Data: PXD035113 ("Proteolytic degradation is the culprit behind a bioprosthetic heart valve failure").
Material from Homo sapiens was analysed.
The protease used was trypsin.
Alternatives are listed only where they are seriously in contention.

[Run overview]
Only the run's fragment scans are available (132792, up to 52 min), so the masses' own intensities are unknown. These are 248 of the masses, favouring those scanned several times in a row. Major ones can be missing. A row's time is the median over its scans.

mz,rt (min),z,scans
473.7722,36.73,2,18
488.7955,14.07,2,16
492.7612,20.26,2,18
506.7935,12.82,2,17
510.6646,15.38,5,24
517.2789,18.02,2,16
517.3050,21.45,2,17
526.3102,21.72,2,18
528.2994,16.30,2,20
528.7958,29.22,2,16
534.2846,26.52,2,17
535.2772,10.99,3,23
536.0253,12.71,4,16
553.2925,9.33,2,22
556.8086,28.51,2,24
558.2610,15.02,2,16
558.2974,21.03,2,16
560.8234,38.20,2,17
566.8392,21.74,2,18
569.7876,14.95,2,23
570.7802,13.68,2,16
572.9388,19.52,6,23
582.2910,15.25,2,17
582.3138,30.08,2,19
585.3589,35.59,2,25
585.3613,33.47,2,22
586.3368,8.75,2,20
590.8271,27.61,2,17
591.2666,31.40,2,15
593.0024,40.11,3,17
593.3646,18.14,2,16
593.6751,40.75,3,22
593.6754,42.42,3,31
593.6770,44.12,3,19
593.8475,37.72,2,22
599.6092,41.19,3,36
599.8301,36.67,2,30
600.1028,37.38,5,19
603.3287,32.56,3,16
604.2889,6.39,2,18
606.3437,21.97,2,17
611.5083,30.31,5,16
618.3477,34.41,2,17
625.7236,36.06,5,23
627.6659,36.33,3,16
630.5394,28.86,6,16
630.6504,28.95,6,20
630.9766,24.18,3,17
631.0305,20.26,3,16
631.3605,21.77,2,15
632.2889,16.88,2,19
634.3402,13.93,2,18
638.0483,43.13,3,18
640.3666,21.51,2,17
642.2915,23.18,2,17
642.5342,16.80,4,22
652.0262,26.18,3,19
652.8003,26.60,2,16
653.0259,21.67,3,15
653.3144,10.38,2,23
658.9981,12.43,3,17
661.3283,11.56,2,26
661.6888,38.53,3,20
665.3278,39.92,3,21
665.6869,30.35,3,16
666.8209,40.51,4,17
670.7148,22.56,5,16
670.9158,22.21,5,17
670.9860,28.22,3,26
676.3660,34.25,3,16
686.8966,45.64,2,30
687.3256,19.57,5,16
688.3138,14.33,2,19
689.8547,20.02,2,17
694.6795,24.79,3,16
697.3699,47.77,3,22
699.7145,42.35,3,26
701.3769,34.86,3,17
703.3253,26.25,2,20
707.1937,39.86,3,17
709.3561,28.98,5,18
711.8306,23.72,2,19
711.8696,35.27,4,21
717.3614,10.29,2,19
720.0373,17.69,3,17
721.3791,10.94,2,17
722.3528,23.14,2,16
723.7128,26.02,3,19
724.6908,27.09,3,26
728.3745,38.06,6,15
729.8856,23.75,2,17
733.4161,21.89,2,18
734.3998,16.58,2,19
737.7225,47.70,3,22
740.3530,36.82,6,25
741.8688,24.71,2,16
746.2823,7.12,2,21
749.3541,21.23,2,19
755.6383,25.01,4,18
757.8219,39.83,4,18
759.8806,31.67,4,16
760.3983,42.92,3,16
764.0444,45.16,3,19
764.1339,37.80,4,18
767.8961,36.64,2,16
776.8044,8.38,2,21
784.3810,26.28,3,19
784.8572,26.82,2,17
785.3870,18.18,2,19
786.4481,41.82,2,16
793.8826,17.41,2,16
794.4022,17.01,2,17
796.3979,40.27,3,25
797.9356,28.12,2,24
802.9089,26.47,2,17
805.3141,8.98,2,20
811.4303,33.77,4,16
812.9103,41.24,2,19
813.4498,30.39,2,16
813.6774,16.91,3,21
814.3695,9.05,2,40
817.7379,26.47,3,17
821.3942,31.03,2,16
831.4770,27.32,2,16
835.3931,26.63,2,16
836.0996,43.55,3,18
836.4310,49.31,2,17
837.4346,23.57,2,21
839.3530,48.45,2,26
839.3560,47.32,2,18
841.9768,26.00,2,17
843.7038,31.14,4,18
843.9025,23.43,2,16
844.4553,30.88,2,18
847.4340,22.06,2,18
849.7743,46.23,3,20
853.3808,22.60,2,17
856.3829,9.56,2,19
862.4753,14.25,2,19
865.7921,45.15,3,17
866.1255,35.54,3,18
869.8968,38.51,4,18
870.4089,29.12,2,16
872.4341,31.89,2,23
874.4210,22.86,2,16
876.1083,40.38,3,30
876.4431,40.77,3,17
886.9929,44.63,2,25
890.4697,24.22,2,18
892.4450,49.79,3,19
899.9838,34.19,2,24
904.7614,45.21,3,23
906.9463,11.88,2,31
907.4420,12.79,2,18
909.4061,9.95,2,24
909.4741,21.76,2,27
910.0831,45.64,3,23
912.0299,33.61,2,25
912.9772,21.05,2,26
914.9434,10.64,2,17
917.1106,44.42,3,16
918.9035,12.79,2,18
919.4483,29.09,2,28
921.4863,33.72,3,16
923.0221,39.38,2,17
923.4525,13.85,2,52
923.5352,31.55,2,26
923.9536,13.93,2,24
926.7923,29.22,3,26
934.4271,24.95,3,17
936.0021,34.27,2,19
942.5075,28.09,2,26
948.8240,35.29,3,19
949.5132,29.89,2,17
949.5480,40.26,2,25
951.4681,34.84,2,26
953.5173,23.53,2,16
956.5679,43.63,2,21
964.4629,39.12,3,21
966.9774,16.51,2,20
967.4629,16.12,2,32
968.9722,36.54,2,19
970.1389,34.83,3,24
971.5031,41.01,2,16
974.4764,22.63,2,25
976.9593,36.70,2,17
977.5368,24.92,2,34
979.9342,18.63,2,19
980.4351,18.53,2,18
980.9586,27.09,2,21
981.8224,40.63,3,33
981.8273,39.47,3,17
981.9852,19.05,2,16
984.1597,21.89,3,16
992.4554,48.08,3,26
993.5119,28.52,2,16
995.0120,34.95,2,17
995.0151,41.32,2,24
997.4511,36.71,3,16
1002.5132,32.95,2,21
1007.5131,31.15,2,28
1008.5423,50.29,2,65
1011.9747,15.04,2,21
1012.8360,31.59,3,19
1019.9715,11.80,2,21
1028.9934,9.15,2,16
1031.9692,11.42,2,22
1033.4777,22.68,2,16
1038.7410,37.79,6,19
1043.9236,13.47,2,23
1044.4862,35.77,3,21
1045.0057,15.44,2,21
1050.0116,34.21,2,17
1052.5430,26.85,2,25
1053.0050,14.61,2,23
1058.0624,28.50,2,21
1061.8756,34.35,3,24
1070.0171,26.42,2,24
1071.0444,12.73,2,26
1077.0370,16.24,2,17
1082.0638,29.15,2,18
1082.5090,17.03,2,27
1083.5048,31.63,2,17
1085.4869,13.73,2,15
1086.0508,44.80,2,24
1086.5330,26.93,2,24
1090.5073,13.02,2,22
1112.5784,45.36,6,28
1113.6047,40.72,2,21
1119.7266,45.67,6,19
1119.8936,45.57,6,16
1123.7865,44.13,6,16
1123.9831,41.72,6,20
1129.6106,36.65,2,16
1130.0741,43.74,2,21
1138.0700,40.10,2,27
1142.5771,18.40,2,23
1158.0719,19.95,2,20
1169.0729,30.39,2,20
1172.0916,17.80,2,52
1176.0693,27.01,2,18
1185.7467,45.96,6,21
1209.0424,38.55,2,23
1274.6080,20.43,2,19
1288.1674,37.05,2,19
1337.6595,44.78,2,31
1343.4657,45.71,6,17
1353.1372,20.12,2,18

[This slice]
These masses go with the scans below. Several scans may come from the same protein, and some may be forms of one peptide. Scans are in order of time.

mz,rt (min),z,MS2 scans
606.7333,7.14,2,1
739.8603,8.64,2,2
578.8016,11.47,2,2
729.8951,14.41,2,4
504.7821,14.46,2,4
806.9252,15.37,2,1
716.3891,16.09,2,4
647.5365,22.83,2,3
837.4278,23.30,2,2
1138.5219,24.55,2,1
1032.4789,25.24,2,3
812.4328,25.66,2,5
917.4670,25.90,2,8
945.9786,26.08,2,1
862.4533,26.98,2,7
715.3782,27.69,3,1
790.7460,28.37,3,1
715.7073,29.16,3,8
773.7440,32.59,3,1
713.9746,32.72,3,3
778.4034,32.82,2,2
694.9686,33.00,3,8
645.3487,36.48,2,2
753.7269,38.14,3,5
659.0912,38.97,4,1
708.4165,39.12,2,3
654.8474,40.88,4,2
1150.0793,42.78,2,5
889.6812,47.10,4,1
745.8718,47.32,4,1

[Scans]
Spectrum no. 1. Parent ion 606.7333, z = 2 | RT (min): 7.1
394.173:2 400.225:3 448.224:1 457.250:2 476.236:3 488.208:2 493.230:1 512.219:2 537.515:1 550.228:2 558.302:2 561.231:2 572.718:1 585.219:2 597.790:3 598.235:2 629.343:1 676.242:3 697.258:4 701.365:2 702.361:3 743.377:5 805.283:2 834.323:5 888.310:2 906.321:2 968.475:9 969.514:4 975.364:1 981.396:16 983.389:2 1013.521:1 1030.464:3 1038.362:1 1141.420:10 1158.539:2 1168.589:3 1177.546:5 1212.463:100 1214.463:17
Assigned peaks:
* 697.258 = y5
* 834.323 = y6
* 981.396 = y7
* 1141.420 = y8
* 676.242 = b5
* 805.283 = b6
* 906.321 = b7
* 888.310 = b7-H2O
* 1212.463 = precursor
Ranked matches:
#1 AC[Carbamidomethyl]FHC[Carbamidomethyl]ETC[Carbamidomethyl]K (prob. 0.99)
Source protein: LIM and SH3 domain protein 1 (LASP1, Q14847)

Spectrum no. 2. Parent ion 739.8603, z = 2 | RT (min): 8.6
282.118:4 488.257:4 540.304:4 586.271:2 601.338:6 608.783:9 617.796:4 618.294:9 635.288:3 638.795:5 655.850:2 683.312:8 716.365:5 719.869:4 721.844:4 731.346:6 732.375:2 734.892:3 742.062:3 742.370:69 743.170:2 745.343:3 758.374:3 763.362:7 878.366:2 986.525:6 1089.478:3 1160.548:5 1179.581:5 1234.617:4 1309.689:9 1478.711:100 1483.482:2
Assigned peaks:
* 635.288 = y5
* 763.362 = y6
* 878.366 = y7
* 617.796 = y10++
* 683.312 = y11++
* 488.257 = b4
* 601.338 = b5
* 716.365 = b6
* 1160.548 = b9
* 745.343 = y6-H2O
* 1089.478 = y9-NH3
* 608.783 = y10-H2O++
* 731.346 = precursor-NH3++
* 1478.711 = precursor
Ranked matches:
#1 IMKDLDQC[Carbamidomethyl]RDGK (prob. 0.99)
Source protein: Protein S100-A10 (S100A10, P60903)

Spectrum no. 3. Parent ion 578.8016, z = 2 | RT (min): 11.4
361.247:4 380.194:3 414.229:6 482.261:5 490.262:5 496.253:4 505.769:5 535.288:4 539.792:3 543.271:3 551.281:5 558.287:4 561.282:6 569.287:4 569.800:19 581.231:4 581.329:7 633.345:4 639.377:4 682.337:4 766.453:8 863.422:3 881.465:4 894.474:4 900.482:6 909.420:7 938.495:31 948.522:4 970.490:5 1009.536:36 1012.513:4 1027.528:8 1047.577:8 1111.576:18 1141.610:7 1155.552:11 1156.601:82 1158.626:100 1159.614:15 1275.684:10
Assigned peaks:
* 361.247 = y3
* 581.329 = y5
* 766.453 = y6
* 881.465 = y7
* 938.495 = y8
* 1009.536 = y9
* 569.800 = precursor-H2O++
* 1156.601 = precursor
Ranked matches:
#1 FAGDK[Carbamidomethyl]GYLTK (prob. 0.70)
Source protein: Protein S100-A10 (S100A10, P60903), if the peptide is right

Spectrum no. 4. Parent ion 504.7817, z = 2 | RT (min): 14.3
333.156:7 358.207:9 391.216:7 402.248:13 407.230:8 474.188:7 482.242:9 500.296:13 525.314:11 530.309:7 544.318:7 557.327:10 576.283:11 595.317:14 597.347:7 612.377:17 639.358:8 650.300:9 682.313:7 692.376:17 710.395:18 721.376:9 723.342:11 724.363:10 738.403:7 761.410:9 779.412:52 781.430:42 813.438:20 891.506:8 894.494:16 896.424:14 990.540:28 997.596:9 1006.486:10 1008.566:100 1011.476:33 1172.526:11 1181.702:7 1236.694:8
Assigned peaks:
* 482.242 = y4
* 595.317 = y5
* 692.376 = y6
* 779.412 = y7
* 761.410 = y7-H2O
Ranked matches:
#1 TKSPLFMGK (prob. 0.99)
Source protein: Alpha-1-antitrypsin (SERPINA1, P01009)

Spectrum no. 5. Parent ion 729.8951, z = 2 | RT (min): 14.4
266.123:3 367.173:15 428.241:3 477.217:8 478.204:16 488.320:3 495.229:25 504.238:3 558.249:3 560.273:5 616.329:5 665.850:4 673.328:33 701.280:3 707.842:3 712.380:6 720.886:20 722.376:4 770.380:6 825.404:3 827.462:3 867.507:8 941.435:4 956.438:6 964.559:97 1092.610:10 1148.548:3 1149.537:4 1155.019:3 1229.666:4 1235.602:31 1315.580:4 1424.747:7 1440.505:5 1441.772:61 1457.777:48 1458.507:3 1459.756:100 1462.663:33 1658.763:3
Assigned peaks:
* 488.320 = y4
* 867.507 = y8
* 964.559 = y9
* 1092.610 = y10
* 1229.666 = y11
* 367.173 = b3
* 495.229 = b4
* 477.217 = b4-H2O
* 478.204 = b4-NH3
* 720.886 = precursor-H2O++
Ranked matches:
#1 QTHQPPAPNSLIR (prob. 0.90)
Source protein: Complement C1q subcomponent subunit C (C1QC, P02747)

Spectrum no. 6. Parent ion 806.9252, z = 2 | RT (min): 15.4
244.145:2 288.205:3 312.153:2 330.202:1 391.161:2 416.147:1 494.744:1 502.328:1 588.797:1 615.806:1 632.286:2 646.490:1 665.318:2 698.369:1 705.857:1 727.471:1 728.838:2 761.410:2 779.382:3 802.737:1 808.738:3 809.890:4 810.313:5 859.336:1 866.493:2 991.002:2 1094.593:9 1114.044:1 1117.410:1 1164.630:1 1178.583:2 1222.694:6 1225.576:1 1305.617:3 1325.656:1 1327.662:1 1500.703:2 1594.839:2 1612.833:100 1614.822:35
Assigned peaks:
* 288.205 = y2
* 761.410 = y6
* 1094.593 = y9
* 1222.694 = y10
* 391.161 = b4
* 1325.656 = b12
Ranked matches:
#1 FAGDKGYLTKEDLR (prob. 0.90)
Source protein: Protein S100-A10 (S100A10, P60903)

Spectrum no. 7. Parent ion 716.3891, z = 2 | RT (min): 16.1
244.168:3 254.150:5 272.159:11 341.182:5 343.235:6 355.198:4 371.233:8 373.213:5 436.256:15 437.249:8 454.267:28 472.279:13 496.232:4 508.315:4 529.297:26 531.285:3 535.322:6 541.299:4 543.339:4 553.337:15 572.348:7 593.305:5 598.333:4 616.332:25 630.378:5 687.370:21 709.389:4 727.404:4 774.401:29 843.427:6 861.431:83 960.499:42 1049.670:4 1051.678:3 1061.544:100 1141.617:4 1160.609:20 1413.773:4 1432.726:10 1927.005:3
Assigned peaks:
* 371.233 = y3
* 616.332 = y6
* 687.370 = y7
* 774.401 = y8
* 1061.544 = b10
* 1160.609 = b11
* 598.333 = y6-H2O
* 727.404 = b6-H2O
* 272.159 = ISA internal
Ranked matches:
#1 LQM[Oxidation]RISAASSVPR (prob. 0.90)
Source protein: Endophilin-A3 (SH3GL3, Q99963)

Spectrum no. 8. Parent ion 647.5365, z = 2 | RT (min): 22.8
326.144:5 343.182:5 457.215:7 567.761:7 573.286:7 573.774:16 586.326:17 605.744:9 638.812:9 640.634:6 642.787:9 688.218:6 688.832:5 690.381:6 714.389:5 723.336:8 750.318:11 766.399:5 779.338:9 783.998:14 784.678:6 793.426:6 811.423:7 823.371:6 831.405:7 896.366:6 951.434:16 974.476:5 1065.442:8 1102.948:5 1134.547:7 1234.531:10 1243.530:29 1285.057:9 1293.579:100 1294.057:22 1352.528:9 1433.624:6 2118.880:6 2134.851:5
Assigned peaks: no ion series assigned
Ranked matches: no peptide assigned

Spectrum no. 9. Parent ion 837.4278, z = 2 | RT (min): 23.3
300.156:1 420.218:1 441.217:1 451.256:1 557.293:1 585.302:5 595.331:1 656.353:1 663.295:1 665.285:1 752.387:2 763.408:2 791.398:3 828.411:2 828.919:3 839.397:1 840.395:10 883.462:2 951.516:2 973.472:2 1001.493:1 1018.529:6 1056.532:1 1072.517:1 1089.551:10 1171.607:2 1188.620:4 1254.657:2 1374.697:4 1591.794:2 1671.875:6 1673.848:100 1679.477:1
Assigned peaks:
* 663.295 = y6
* 791.398 = y7
* 1018.529 = y9
* 1089.551 = y10
* 1188.620 = y11
* 1374.697 = y12
* 752.387 = y13++
* 300.156 = b3
* 585.302 = b5
* 656.353 = b6
* 883.462 = b8
* 1254.657 = b11
* 1001.493 = y9-NH3
* 1072.517 = y10-NH3
* 1171.607 = y11-NH3
* 828.411 = precursor-H2O++
* 828.919 = precursor-NH3++
* 1673.848 = precursor
Ranked matches:
#1 GLEWVANIKQDGSEK (prob. 0.99)
Source protein: Immunoglobulin heavy variable 3-7 (IGHV3-7, P01780)

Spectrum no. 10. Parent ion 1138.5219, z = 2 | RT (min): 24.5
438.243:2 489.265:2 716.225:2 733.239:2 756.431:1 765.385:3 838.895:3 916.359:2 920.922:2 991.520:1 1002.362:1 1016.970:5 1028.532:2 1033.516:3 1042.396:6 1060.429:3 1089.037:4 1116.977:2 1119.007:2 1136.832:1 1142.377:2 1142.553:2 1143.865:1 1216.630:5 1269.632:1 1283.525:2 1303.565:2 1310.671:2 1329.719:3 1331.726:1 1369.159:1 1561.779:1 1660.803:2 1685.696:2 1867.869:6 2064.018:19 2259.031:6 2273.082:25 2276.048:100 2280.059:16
Assigned peaks:
* 489.265 = y5
* 991.520 = y9
* 1216.630 = y11
* 1329.719 = y12
* 1016.970 = y18++
* 1060.429 = b9
* 1042.396 = b9-H2O
* 2276.048 = precursor
Ranked matches:
#1 ENC[Carbamidomethyl]PAC[Carbamidomethyl]SQLPQNIQFSPSAK (prob. 0.90)
Source protein: NEDD8-activating enzyme E1 catalytic subunit (UBA3, Q8TBC4)

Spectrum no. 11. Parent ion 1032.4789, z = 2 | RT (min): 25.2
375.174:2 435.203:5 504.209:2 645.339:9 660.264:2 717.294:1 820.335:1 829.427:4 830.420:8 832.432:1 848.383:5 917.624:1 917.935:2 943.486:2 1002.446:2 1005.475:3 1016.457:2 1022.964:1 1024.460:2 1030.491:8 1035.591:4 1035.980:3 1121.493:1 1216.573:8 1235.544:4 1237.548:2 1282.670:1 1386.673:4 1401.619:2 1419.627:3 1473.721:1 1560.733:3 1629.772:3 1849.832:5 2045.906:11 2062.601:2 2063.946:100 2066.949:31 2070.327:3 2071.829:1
Assigned peaks:
* 435.203 = y3
* 645.339 = y5
* 829.427 = y7
* 1030.491 = y9
* 1216.573 = y10
* 1386.673 = y12
* 1473.721 = y13
* 1560.733 = y14
* 1849.832 = y16
* 375.174 = b3
* 504.209 = b4
* 848.383 = b8
* 1121.493 = b10
* 1235.544 = b11
* 1419.627 = b13
* 1629.772 = b15
* 660.264 = b6-H2O
* 717.294 = b7-H2O
* 1016.457 = b9-H2O
* 1401.619 = b13-H2O
* 2063.946 = precursor
Ranked matches:
#1 TIC[Carbamidomethyl]ESSGIWSNPSPIC[Carbamidomethyl]QK (prob. 0.99)
Source protein: L-selectin (SELL, P14151)

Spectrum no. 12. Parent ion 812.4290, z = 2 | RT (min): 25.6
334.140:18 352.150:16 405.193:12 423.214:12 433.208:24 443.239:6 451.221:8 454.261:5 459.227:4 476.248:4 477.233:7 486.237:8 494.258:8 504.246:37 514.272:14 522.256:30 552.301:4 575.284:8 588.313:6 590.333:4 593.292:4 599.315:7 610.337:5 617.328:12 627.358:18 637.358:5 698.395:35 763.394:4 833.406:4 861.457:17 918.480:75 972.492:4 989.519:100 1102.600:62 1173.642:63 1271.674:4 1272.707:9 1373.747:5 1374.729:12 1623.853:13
Assigned peaks:
* 861.457 = y7
* 918.480 = y8
* 989.519 = y9
* 1102.600 = y10
* 522.256 = b5
* 763.394 = b8
* 972.492 = y9-NH3
* 504.246 = b5-H2O
* 617.328 = b6-H2O
* 1623.853 = precursor
Ranked matches:
#1 SLFSSLAGSQDLSRR (prob. 0.75)
Source protein: Rho guanine nucleotide exchange factor 18 (ARHGEF18, Q6ZSZ5), if the peptide is right

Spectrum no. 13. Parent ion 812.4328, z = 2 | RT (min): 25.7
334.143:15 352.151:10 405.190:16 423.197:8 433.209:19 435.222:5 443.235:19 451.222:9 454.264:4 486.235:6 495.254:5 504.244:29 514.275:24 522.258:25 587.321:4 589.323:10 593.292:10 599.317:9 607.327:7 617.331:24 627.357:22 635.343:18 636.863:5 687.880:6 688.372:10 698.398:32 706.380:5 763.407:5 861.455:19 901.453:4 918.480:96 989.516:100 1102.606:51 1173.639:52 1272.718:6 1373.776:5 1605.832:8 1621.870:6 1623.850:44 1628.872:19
Assigned peaks:
* 861.455 = y7
* 918.480 = y8
* 989.516 = y9
* 1102.606 = y10
* 435.222 = b4
* 522.258 = b5
* 635.343 = b6
* 706.380 = b7
* 763.407 = b8
* 901.453 = y8-NH3
* 504.244 = b5-H2O
* 617.331 = b6-H2O
* 688.372 = b7-H2O
* 1623.850 = precursor
Ranked matches:
#1 SLFSSLAGSQDLSRR (prob. 0.75)
Source protein: Rho guanine nucleotide exchange factor 18 (ARHGEF18, Q6ZSZ5), if the peptide is right

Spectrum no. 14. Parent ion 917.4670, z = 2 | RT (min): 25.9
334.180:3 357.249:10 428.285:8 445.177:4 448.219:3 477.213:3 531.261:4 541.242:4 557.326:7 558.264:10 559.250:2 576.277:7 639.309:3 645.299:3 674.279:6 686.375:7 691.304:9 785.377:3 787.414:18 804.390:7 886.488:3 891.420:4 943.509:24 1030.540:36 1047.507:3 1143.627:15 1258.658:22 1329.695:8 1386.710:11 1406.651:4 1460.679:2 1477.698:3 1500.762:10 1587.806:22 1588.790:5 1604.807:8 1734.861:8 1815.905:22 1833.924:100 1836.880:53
Assigned peaks:
* 357.249 = y3
* 428.285 = y4
* 557.326 = y5
* 686.375 = y6
* 787.414 = y7
* 886.488 = y8
* 943.509 = y9
* 1030.540 = y10
* 1143.627 = y11
* 1258.658 = y12
* 1329.695 = y13
* 1386.710 = y14
* 1500.762 = y15
* 1587.806 = y16
* 1734.861 = y17
* 334.180 = b3
* 448.219 = b4
* 576.277 = b6
* 691.304 = b7
* 804.390 = b8
* 891.420 = b9
* 1047.507 = b11
* 1406.651 = b14
* 1477.698 = b15
* 785.377 = y16-H2O++
* 558.264 = b6-H2O
* 559.250 = b6-NH3
* 674.279 = b7-NH3
* 1460.679 = b15-NH3
* 1833.924 = precursor
Ranked matches:
#1 VFSNGADLSGVTEEAPLK (prob. 0.99)
Source protein: Alpha-1-antitrypsin (SERPINA1, P01009)

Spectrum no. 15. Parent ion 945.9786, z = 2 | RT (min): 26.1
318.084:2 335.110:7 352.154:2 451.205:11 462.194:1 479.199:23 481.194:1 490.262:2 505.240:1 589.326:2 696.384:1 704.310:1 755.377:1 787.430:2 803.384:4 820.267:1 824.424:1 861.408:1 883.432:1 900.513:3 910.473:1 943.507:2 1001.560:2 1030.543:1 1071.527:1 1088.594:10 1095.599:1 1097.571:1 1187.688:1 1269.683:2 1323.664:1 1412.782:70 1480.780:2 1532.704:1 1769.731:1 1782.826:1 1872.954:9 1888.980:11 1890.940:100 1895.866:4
Assigned peaks:
* 943.507 = y9
* 1030.543 = y10
* 505.240 = b4
* 861.408 = b8
* 1890.940 = precursor
Ranked matches:
#1 [Carbamidomethyl]-VFSNGADLSGVTEEAPLK (prob. 0.35)
Source protein: Alpha-1-antitrypsin (SERPINA1, P01009), if the peptide is right

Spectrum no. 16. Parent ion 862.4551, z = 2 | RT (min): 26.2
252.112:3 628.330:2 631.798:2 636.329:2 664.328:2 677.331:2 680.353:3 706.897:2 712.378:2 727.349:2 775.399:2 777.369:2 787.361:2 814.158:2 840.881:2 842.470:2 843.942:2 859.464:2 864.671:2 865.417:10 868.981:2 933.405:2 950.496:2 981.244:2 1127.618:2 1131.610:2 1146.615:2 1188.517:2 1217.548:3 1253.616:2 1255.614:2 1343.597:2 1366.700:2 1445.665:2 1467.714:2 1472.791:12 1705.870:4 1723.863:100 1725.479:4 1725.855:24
Assigned peaks:
* 1146.615 = y10
* 1472.791 = y14
* 252.112 = b2
* 677.331 = b7
* 1253.616 = b12
* 1366.700 = b13
Ranked matches:
#1 HNPTGAVLFMGQINKP (prob. 0.90)
Source protein: Glia-derived nexin (SERPINE2, P07093)

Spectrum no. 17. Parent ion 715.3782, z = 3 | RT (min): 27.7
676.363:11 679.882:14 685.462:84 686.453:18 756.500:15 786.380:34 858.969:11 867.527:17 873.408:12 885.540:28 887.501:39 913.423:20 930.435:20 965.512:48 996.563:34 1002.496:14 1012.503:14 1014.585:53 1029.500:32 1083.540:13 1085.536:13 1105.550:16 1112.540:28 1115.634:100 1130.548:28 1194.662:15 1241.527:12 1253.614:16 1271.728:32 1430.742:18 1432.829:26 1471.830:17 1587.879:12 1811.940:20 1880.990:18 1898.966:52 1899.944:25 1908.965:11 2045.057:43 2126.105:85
Assigned peaks:
* 685.462 = y6
* 756.500 = y7
* 885.540 = y8
* 1014.585 = y9
* 1115.634 = y10
* 1271.728 = y12
* 679.882 = y13++
* 1471.830 = y14
* 2045.057 = y20
* 786.380 = b8
* 873.408 = b9
* 930.435 = b10
* 1029.500 = b11
* 1130.548 = b12
* 867.527 = y8-H2O
* 1811.940 = y18-NH3
* 1112.540 = b12-H2O
Ranked matches:
#1 VFS[Dehydrated]NGADLSGVTEEAPLKLSK (prob. 0.45)
#2 VFSNGAD[Dehydrated]LSGVTEEAPLKLSK (prob. 0.40)
The fragments leave the site open.
Source protein: Alpha-1-antitrypsin (SERPINA1, P01009)

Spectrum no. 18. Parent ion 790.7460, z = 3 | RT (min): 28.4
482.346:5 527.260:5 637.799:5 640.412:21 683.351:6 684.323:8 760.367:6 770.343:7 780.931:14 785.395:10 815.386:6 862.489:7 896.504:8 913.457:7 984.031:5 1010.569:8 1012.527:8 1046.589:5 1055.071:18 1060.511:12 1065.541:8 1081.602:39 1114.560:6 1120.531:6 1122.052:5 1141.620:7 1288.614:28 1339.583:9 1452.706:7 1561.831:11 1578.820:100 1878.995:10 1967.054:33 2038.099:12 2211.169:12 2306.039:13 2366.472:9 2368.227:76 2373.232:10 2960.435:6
Assigned peaks:
* 1967.054 = y17
* 984.031 = y17++
* 2038.099 = y18
* 1055.071 = y19++
* 896.504 = y15-NH3++
Ranked matches:
#1 C[Carbamidomethyl]TAASASPLHTHLALLWEVHR (prob. 0.60)
Source protein: Prostaglandin F2 receptor negative regulator (PTGFRN, Q9P2B2), if the peptide is right

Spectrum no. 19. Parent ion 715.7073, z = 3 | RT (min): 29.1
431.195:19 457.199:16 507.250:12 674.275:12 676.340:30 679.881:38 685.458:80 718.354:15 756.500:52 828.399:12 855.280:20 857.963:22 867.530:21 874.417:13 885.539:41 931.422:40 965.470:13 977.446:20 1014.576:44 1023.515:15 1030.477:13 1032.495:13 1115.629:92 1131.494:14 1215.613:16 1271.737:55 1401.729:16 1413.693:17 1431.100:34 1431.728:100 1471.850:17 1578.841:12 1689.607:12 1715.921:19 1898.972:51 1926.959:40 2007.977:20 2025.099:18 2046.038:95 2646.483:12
Assigned peaks:
* 685.458 = y6
* 756.500 = y7
* 885.539 = y8
* 1014.576 = y9
* 1115.629 = y10
* 1271.737 = y12
* 679.881 = y13++
* 1471.850 = y14
* 857.963 = y17++
* 1898.972 = y19
* 2046.038 = y20
* 1023.515 = y20++
* 431.195 = b4
* 674.275 = b7
* 931.422 = b10
* 1030.477 = b11
* 867.530 = y8-H2O
Ranked matches:
#1 VFSN[Ammonia-loss]GADLSGVTEEAPLKLSK (prob. 0.70)
Source protein: Alpha-1-antitrypsin (SERPINA1, P01009), if the peptide is right

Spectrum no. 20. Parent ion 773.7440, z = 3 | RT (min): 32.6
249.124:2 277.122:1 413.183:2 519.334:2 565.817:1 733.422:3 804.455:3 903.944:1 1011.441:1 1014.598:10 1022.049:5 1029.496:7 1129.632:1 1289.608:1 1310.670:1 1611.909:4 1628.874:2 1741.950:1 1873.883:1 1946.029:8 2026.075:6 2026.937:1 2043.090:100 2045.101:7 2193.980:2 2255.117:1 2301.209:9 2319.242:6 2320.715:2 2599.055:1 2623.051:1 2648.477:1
Assigned peaks:
* 519.334 = y4
* 733.422 = y6
* 804.455 = y7
* 1014.598 = y9
* 1129.632 = y10
* 1628.874 = y14
* 1741.950 = y15
* 1946.029 = y17
* 2043.090 = y18
* 1022.049 = y18++
* 277.122 = b2
* 2026.075 = y18-NH3
* 413.183 = b4-H2O
* 249.124 = a2
Ranked matches:
#1 EFPGFLENQKDPLAVDKIMK (prob. 0.90)
Source protein: Protein S100-A10 (S100A10, P60903)

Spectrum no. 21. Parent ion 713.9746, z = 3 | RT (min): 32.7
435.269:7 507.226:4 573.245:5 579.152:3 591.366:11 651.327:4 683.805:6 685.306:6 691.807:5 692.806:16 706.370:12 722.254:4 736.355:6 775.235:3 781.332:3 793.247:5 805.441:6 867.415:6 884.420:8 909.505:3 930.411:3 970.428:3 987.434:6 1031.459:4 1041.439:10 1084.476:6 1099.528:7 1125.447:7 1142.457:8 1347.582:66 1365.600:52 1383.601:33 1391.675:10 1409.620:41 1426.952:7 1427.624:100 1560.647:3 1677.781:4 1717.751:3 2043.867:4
Assigned peaks:
* 867.415 = y6
* 1099.528 = y8
* 573.245 = b5
* 781.332 = b7
* 1142.457 = b10
* 1125.447 = b10-NH3
Ranked matches:
#1 PSQMEHAMETMM[Carbamidomethyl]FTFHK (prob. 0.20)
#2 PSQMEHAMETMMFTFH[Carbamidomethyl]K (prob. 0.15)
The fragments leave the site open.
Source protein: Protein S100-A10 (S100A10, P60903), if the peptide is right

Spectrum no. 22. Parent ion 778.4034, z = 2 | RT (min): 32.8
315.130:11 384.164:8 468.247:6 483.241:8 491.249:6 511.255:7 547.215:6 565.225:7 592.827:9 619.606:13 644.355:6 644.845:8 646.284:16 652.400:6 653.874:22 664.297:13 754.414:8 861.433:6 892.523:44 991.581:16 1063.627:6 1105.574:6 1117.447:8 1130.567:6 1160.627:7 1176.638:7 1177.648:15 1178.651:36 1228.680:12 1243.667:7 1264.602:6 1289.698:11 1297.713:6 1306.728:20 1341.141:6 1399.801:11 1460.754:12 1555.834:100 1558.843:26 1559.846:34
Assigned peaks:
* 892.523 = y7
* 991.581 = y8
* 1177.648 = y10
* 565.225 = b5
* 664.297 = b6
* 1160.627 = y10-NH3
* 644.355 = y11-H2O++
* 644.845 = y11-NH3++
* 547.215 = b5-H2O
* 646.284 = b6-H2O
* 315.130 = QDA internal
Ranked matches:
#1 SYQDAVLEDIFKK (prob. 0.90)
Source protein: Peptidyl-prolyl cis-trans isomerase FKBP7 (FKBP7, Q9Y680)

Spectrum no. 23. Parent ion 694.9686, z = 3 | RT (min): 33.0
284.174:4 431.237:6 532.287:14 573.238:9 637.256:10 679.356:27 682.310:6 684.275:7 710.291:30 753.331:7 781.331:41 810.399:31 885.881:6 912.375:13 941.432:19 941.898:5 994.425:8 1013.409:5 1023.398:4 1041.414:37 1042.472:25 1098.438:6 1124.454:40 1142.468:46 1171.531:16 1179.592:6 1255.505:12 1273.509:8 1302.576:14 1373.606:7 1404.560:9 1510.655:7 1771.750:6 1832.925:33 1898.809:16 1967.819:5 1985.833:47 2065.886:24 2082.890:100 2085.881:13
Assigned peaks:
* 284.174 = y2
* 431.237 = y3
* 532.287 = y4
* 679.356 = y5
* 810.399 = y6
* 941.432 = y7
* 1042.472 = y8
* 1171.531 = y9
* 1302.576 = y10
* 1373.606 = y11
* 1510.655 = y12
* 885.881 = y14++
* 1898.809 = y15
* 1985.833 = y16
* 573.238 = b5
* 710.291 = b6
* 781.331 = b7
* 912.375 = b8
* 1041.414 = b9
* 1142.468 = b10
* 1273.509 = b11
* 637.256 = b11++
* 1404.560 = b12
* 1967.819 = y16-H2O
* 1023.398 = b9-H2O
* 1124.454 = b10-H2O
* 1255.505 = b11-H2O
* 753.331 = a7
* 2082.890 = precursor
Ranked matches:
#1 PSQMEHAMETMMFTFHK (prob. 0.99)
Source protein: Protein S100-A10 (S100A10, P60903)

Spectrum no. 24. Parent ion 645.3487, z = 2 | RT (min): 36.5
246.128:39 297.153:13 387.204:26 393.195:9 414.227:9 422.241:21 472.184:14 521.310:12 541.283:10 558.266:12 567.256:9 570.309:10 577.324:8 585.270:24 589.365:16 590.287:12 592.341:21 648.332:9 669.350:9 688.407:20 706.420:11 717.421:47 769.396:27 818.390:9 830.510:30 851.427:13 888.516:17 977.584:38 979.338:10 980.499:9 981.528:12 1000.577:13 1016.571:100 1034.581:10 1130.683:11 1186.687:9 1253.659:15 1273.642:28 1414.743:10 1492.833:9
Assigned peaks:
* 422.241 = y3
* 521.310 = y4
* 592.341 = y5
* 1016.571 = y9
* 472.184 = b4
* 585.270 = b5
* 769.396 = b7
* 688.407 = y6-NH3
* 888.516 = y8-NH3
* 567.256 = b5-H2O
* 246.128 = a2
Ranked matches:
#1 C[Carbamidomethyl]IE[Dehydrated]SLIAVFQK (prob. 0.45)
#2 C[Carbamidomethyl]IES[Dehydrated]LIAVFQK (prob. 0.40)
The fragments leave the site open.
Source protein: Protein S100-A11 (S100A11, P31949)

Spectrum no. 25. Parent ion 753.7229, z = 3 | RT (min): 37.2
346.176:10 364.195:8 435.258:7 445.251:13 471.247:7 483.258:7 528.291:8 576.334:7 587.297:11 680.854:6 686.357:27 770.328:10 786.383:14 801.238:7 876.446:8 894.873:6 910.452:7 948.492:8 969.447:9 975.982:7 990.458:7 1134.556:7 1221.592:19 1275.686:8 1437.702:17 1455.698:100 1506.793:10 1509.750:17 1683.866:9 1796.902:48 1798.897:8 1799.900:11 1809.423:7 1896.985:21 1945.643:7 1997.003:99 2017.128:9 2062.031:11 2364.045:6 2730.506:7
Assigned peaks:
* 587.297 = y4
* 686.357 = y5
* 1134.556 = y9
* 1221.592 = y10
* 1455.698 = y12
* 1796.902 = y15
* 948.492 = y16++
* 1997.003 = y17
* 576.334 = b5
* 1437.702 = y12-H2O
* 346.176 = b3-H2O
* 445.251 = b4-H2O
Ranked matches:
#1 YVTVLLDPHSYDAVVWEPR (prob. 0.99)
Source protein: Prostacyclin synthase (PTGIS, Q16647)

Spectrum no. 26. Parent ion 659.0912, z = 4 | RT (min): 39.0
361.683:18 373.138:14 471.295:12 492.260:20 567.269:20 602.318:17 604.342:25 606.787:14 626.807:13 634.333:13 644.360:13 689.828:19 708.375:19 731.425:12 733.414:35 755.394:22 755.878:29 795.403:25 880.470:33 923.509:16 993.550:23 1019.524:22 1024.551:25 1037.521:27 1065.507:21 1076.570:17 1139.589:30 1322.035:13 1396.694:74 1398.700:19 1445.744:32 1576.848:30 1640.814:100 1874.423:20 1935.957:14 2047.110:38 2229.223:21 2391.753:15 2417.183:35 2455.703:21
Assigned peaks:
* 708.375 = y6
* 795.403 = y7
* 923.509 = y8
* 1024.551 = y9
* 1139.589 = y10
* 1396.694 = y12
* 755.394 = y13++
* 1640.814 = y14
* 634.333 = b5
* 733.414 = b6
* 880.470 = b7
* 993.550 = b8
* 689.828 = y12-H2O++
* 373.138 = EQN[Deamidated] internal
Ranked matches:
#1 FNKPFVFLMIEQN[Deamidated]TKSPLFM[Oxidation]GK (prob. 0.65)
#2 FNKPFVFLMIEQN[Deamidated]TKSP[Oxidation]LFMGK (prob. 0.30)
The fragments leave the site open.
Source protein: Alpha-1-antitrypsin (SERPINA1, P01009)

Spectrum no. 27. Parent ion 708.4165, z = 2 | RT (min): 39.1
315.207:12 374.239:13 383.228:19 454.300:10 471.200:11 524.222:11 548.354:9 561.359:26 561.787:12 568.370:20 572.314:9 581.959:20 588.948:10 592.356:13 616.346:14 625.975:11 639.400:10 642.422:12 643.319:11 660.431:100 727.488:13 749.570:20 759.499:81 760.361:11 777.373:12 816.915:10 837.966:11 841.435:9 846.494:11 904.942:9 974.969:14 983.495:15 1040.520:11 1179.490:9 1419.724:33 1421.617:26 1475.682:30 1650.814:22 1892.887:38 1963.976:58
Assigned peaks:
* 561.359 = y5
* 660.431 = y6
* 759.499 = y7
* 642.422 = y6-H2O
Ranked matches:
#1 MVNAGAIVVTSLIK (prob. 0.60)
Source protein: Glutaminase kidney isoform, mitochondrial (GLS, O94925), if the peptide is right

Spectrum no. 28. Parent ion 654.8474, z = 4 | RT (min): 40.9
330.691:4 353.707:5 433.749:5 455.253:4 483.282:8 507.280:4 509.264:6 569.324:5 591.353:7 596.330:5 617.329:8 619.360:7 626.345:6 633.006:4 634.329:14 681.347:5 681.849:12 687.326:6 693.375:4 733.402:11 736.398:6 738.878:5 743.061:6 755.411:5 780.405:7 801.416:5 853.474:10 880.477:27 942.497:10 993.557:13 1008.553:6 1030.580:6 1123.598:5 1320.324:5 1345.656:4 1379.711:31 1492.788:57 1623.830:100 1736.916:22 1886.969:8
Assigned peaks:
* 1008.553 = y9
* 1379.711 = y12
* 1492.788 = y13
* 1623.830 = y14
* 1736.916 = y15
* 942.497 = y16++
* 743.061 = y19+++
* 634.329 = b5
* 733.402 = b6
* 880.477 = b7
* 993.557 = b8
* 617.329 = y11-NH3++
* 681.347 = y12-H2O++
* 681.849 = y12-NH3++
Ranked matches:
#1 FNKPFVFLMIEQNTKSPLFMGK (prob. 0.90)
Source protein: Alpha-1-antitrypsin (SERPINA1, P01009)

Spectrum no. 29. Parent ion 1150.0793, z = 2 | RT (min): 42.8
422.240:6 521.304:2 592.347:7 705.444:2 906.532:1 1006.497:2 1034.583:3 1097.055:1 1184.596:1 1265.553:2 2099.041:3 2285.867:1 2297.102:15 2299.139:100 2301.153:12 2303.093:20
Assigned peaks:
* 422.240 = y3
* 521.304 = y4
* 592.347 = y5
* 1034.583 = y9
* 1006.497 = y17++
* 2099.041 = y18
* 1265.553 = b11
* 2299.139 = precursor
Ranked matches:
#1 ISSPTETERC[Trioxidation]IESLIAVFQK (prob. 0.35)
Source protein: Protein S100-A11 (S100A11, P31949), if the peptide is right

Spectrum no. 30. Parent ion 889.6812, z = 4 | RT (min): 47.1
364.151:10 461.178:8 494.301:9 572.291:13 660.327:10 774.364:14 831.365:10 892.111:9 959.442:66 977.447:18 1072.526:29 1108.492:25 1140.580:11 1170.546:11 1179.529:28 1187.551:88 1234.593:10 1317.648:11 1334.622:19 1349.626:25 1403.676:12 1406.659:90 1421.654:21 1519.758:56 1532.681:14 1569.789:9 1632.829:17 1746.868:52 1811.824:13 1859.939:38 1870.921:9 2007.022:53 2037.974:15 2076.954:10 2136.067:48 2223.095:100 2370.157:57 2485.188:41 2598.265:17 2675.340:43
Assigned peaks:
* 494.301 = y4
* 977.447 = y8
* 774.364 = b7
* 959.442 = b9
* 1072.526 = b10
* 1187.551 = b11
* 1334.622 = b12
* 1421.654 = b13
* 1532.681 = b14-H2O
* 364.151 = FSE internal
Ranked matches:
#1 KLDTNSDGQLDFSEFLN[Ammonia-loss]LIGGLAM[Oxidation]AC[Carbamidomethyl]HDSFLK (prob. 0.30)
Source protein: Protein S100-A11 (S100A11, P31949), if the peptide is right

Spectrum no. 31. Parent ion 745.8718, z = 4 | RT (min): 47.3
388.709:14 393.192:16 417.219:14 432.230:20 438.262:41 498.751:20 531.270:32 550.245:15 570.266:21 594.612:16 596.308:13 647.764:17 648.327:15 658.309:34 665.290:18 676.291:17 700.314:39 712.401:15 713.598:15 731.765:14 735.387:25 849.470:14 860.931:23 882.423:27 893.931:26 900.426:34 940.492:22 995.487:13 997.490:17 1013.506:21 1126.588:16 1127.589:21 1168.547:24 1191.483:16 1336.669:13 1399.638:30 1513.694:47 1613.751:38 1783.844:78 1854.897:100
Assigned peaks:
* 388.709 = y6++
* 1168.547 = y9
* 1399.638 = y11
* 700.314 = y11++
* 1613.751 = y13
* 1783.844 = y15
* 1854.897 = y16
* 432.230 = b4
* 900.426 = b8
* 1013.506 = b9
* 1126.588 = b10
* 882.423 = b8-H2O
* 995.487 = b9-H2O
* 1127.589 = b10 isotope
Ranked matches:
#1 VGFQSFFSLIAGLTIAC[Carbamidomethyl]NDYFVVHM[Oxidation]K (prob. 0.90)
Source protein: Protein S100-A10 (S100A10, P60903)

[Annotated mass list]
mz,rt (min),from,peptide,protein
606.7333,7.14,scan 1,AC[Carbamidomethyl]FHC[Carbamidomethyl]ETC[Carbamidomethyl]K,LASP1
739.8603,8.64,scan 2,IMKDLDQC[Carbamidomethyl]RDGK,S100A10
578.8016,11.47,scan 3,FAGDK[Carbamidomethyl]GYLTK (uncertain),"S100A10, if the peptide is right"
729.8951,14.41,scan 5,QTHQPPAPNSLIR,C1QC
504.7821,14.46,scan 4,TKSPLFMGK,SERPINA1
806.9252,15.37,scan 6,FAGDKGYLTKEDLR,S100A10
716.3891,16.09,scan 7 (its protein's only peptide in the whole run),LQM[Oxidation]RISAASSVPR,SH3GL3 (rests on one peptide)
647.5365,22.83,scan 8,unlabelled,-
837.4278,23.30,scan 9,GLEWVANIKQDGSEK,IGHV3-7
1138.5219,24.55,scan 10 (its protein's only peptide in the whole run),ENC[Carbamidomethyl]PAC[Carbamidomethyl]SQLPQNIQFSPSAK,UBA3 (rests on one peptide)
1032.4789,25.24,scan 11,TIC[Carbamidomethyl]ESSGIWSNPSPIC[Carbamidomethyl]QK,SELL
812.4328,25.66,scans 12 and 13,SLFSSLAGSQDLSRR (uncertain),"ARHGEF18, if the peptide is right"
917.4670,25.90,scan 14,VFSNGADLSGVTEEAPLK,SERPINA1
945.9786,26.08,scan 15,[Carbamidomethyl]-VFSNGADLSGVTEEAPLK (only a guess),"SERPINA1, if the peptide is right"
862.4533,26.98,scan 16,HNPTGAVLFMGQINKP,SERPINE2
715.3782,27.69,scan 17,VFS[Dehydrated]NGADLSGVTEEAPLKLSK (site uncertain),SERPINA1
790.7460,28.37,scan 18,C[Carbamidomethyl]TAASASPLHTHLALLWEVHR (uncertain),"PTGFRN, if the peptide is right"
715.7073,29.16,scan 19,VFSN[Ammonia-loss]GADLSGVTEEAPLKLSK (uncertain),"SERPINA1, if the peptide is right"
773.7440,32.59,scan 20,EFPGFLENQKDPLAVDKIMK,S100A10
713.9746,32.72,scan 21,PSQMEHAMETMM[Carbamidomethyl]FTFHK (only a guess),"S100A10, if the peptide is right"
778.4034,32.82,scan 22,SYQDAVLEDIFKK,FKBP7
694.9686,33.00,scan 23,PSQMEHAMETMMFTFHK,S100A10
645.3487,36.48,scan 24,C[Carbamidomethyl]IE[Dehydrated]SLIAVFQK (site uncertain),S100A11
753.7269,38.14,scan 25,YVTVLLDPHSYDAVVWEPR,PTGIS
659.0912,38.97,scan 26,FNKPFVFLMIEQN[Deamidated]TKSPLFM[Oxidation]GK (site uncertain),SERPINA1
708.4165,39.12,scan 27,MVNAGAIVVTSLIK (uncertain),"GLS, if the peptide is right"
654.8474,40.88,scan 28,FNKPFVFLMIEQNTKSPLFMGK,SERPINA1
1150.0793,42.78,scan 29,ISSPTETERC[Trioxidation]IESLIAVFQK (only a guess),"S100A11, if the peptide is right"
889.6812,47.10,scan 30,KLDTNSDGQLDFSEFLN[Ammonia-loss]LIGGLAM[Oxidation]AC[Carbamidomethyl]HDSFLK (only a guess),"S100A11, if the peptide is right"
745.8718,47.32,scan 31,VGFQSFFSLIAGLTIAC[Carbamidomethyl]NDYFVVHM[Oxidation]K,S100A10

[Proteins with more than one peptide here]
- Scans 2, 6, 20, 23 and 31: 5 peptides of Protein S100-A10 (S100A10, P60903). These scans cover residues 2-32 and 38-92 of its 97 residues. Scans 3 and 21 may belong here too.
- Scans 4, 14, 17, 26 and 28: 4 peptides of Alpha-1-antitrypsin (SERPINA1, P01009). These scans cover residues 335-355 and 390-411 of its 418 residues. Scans 15 and 19 may belong here too.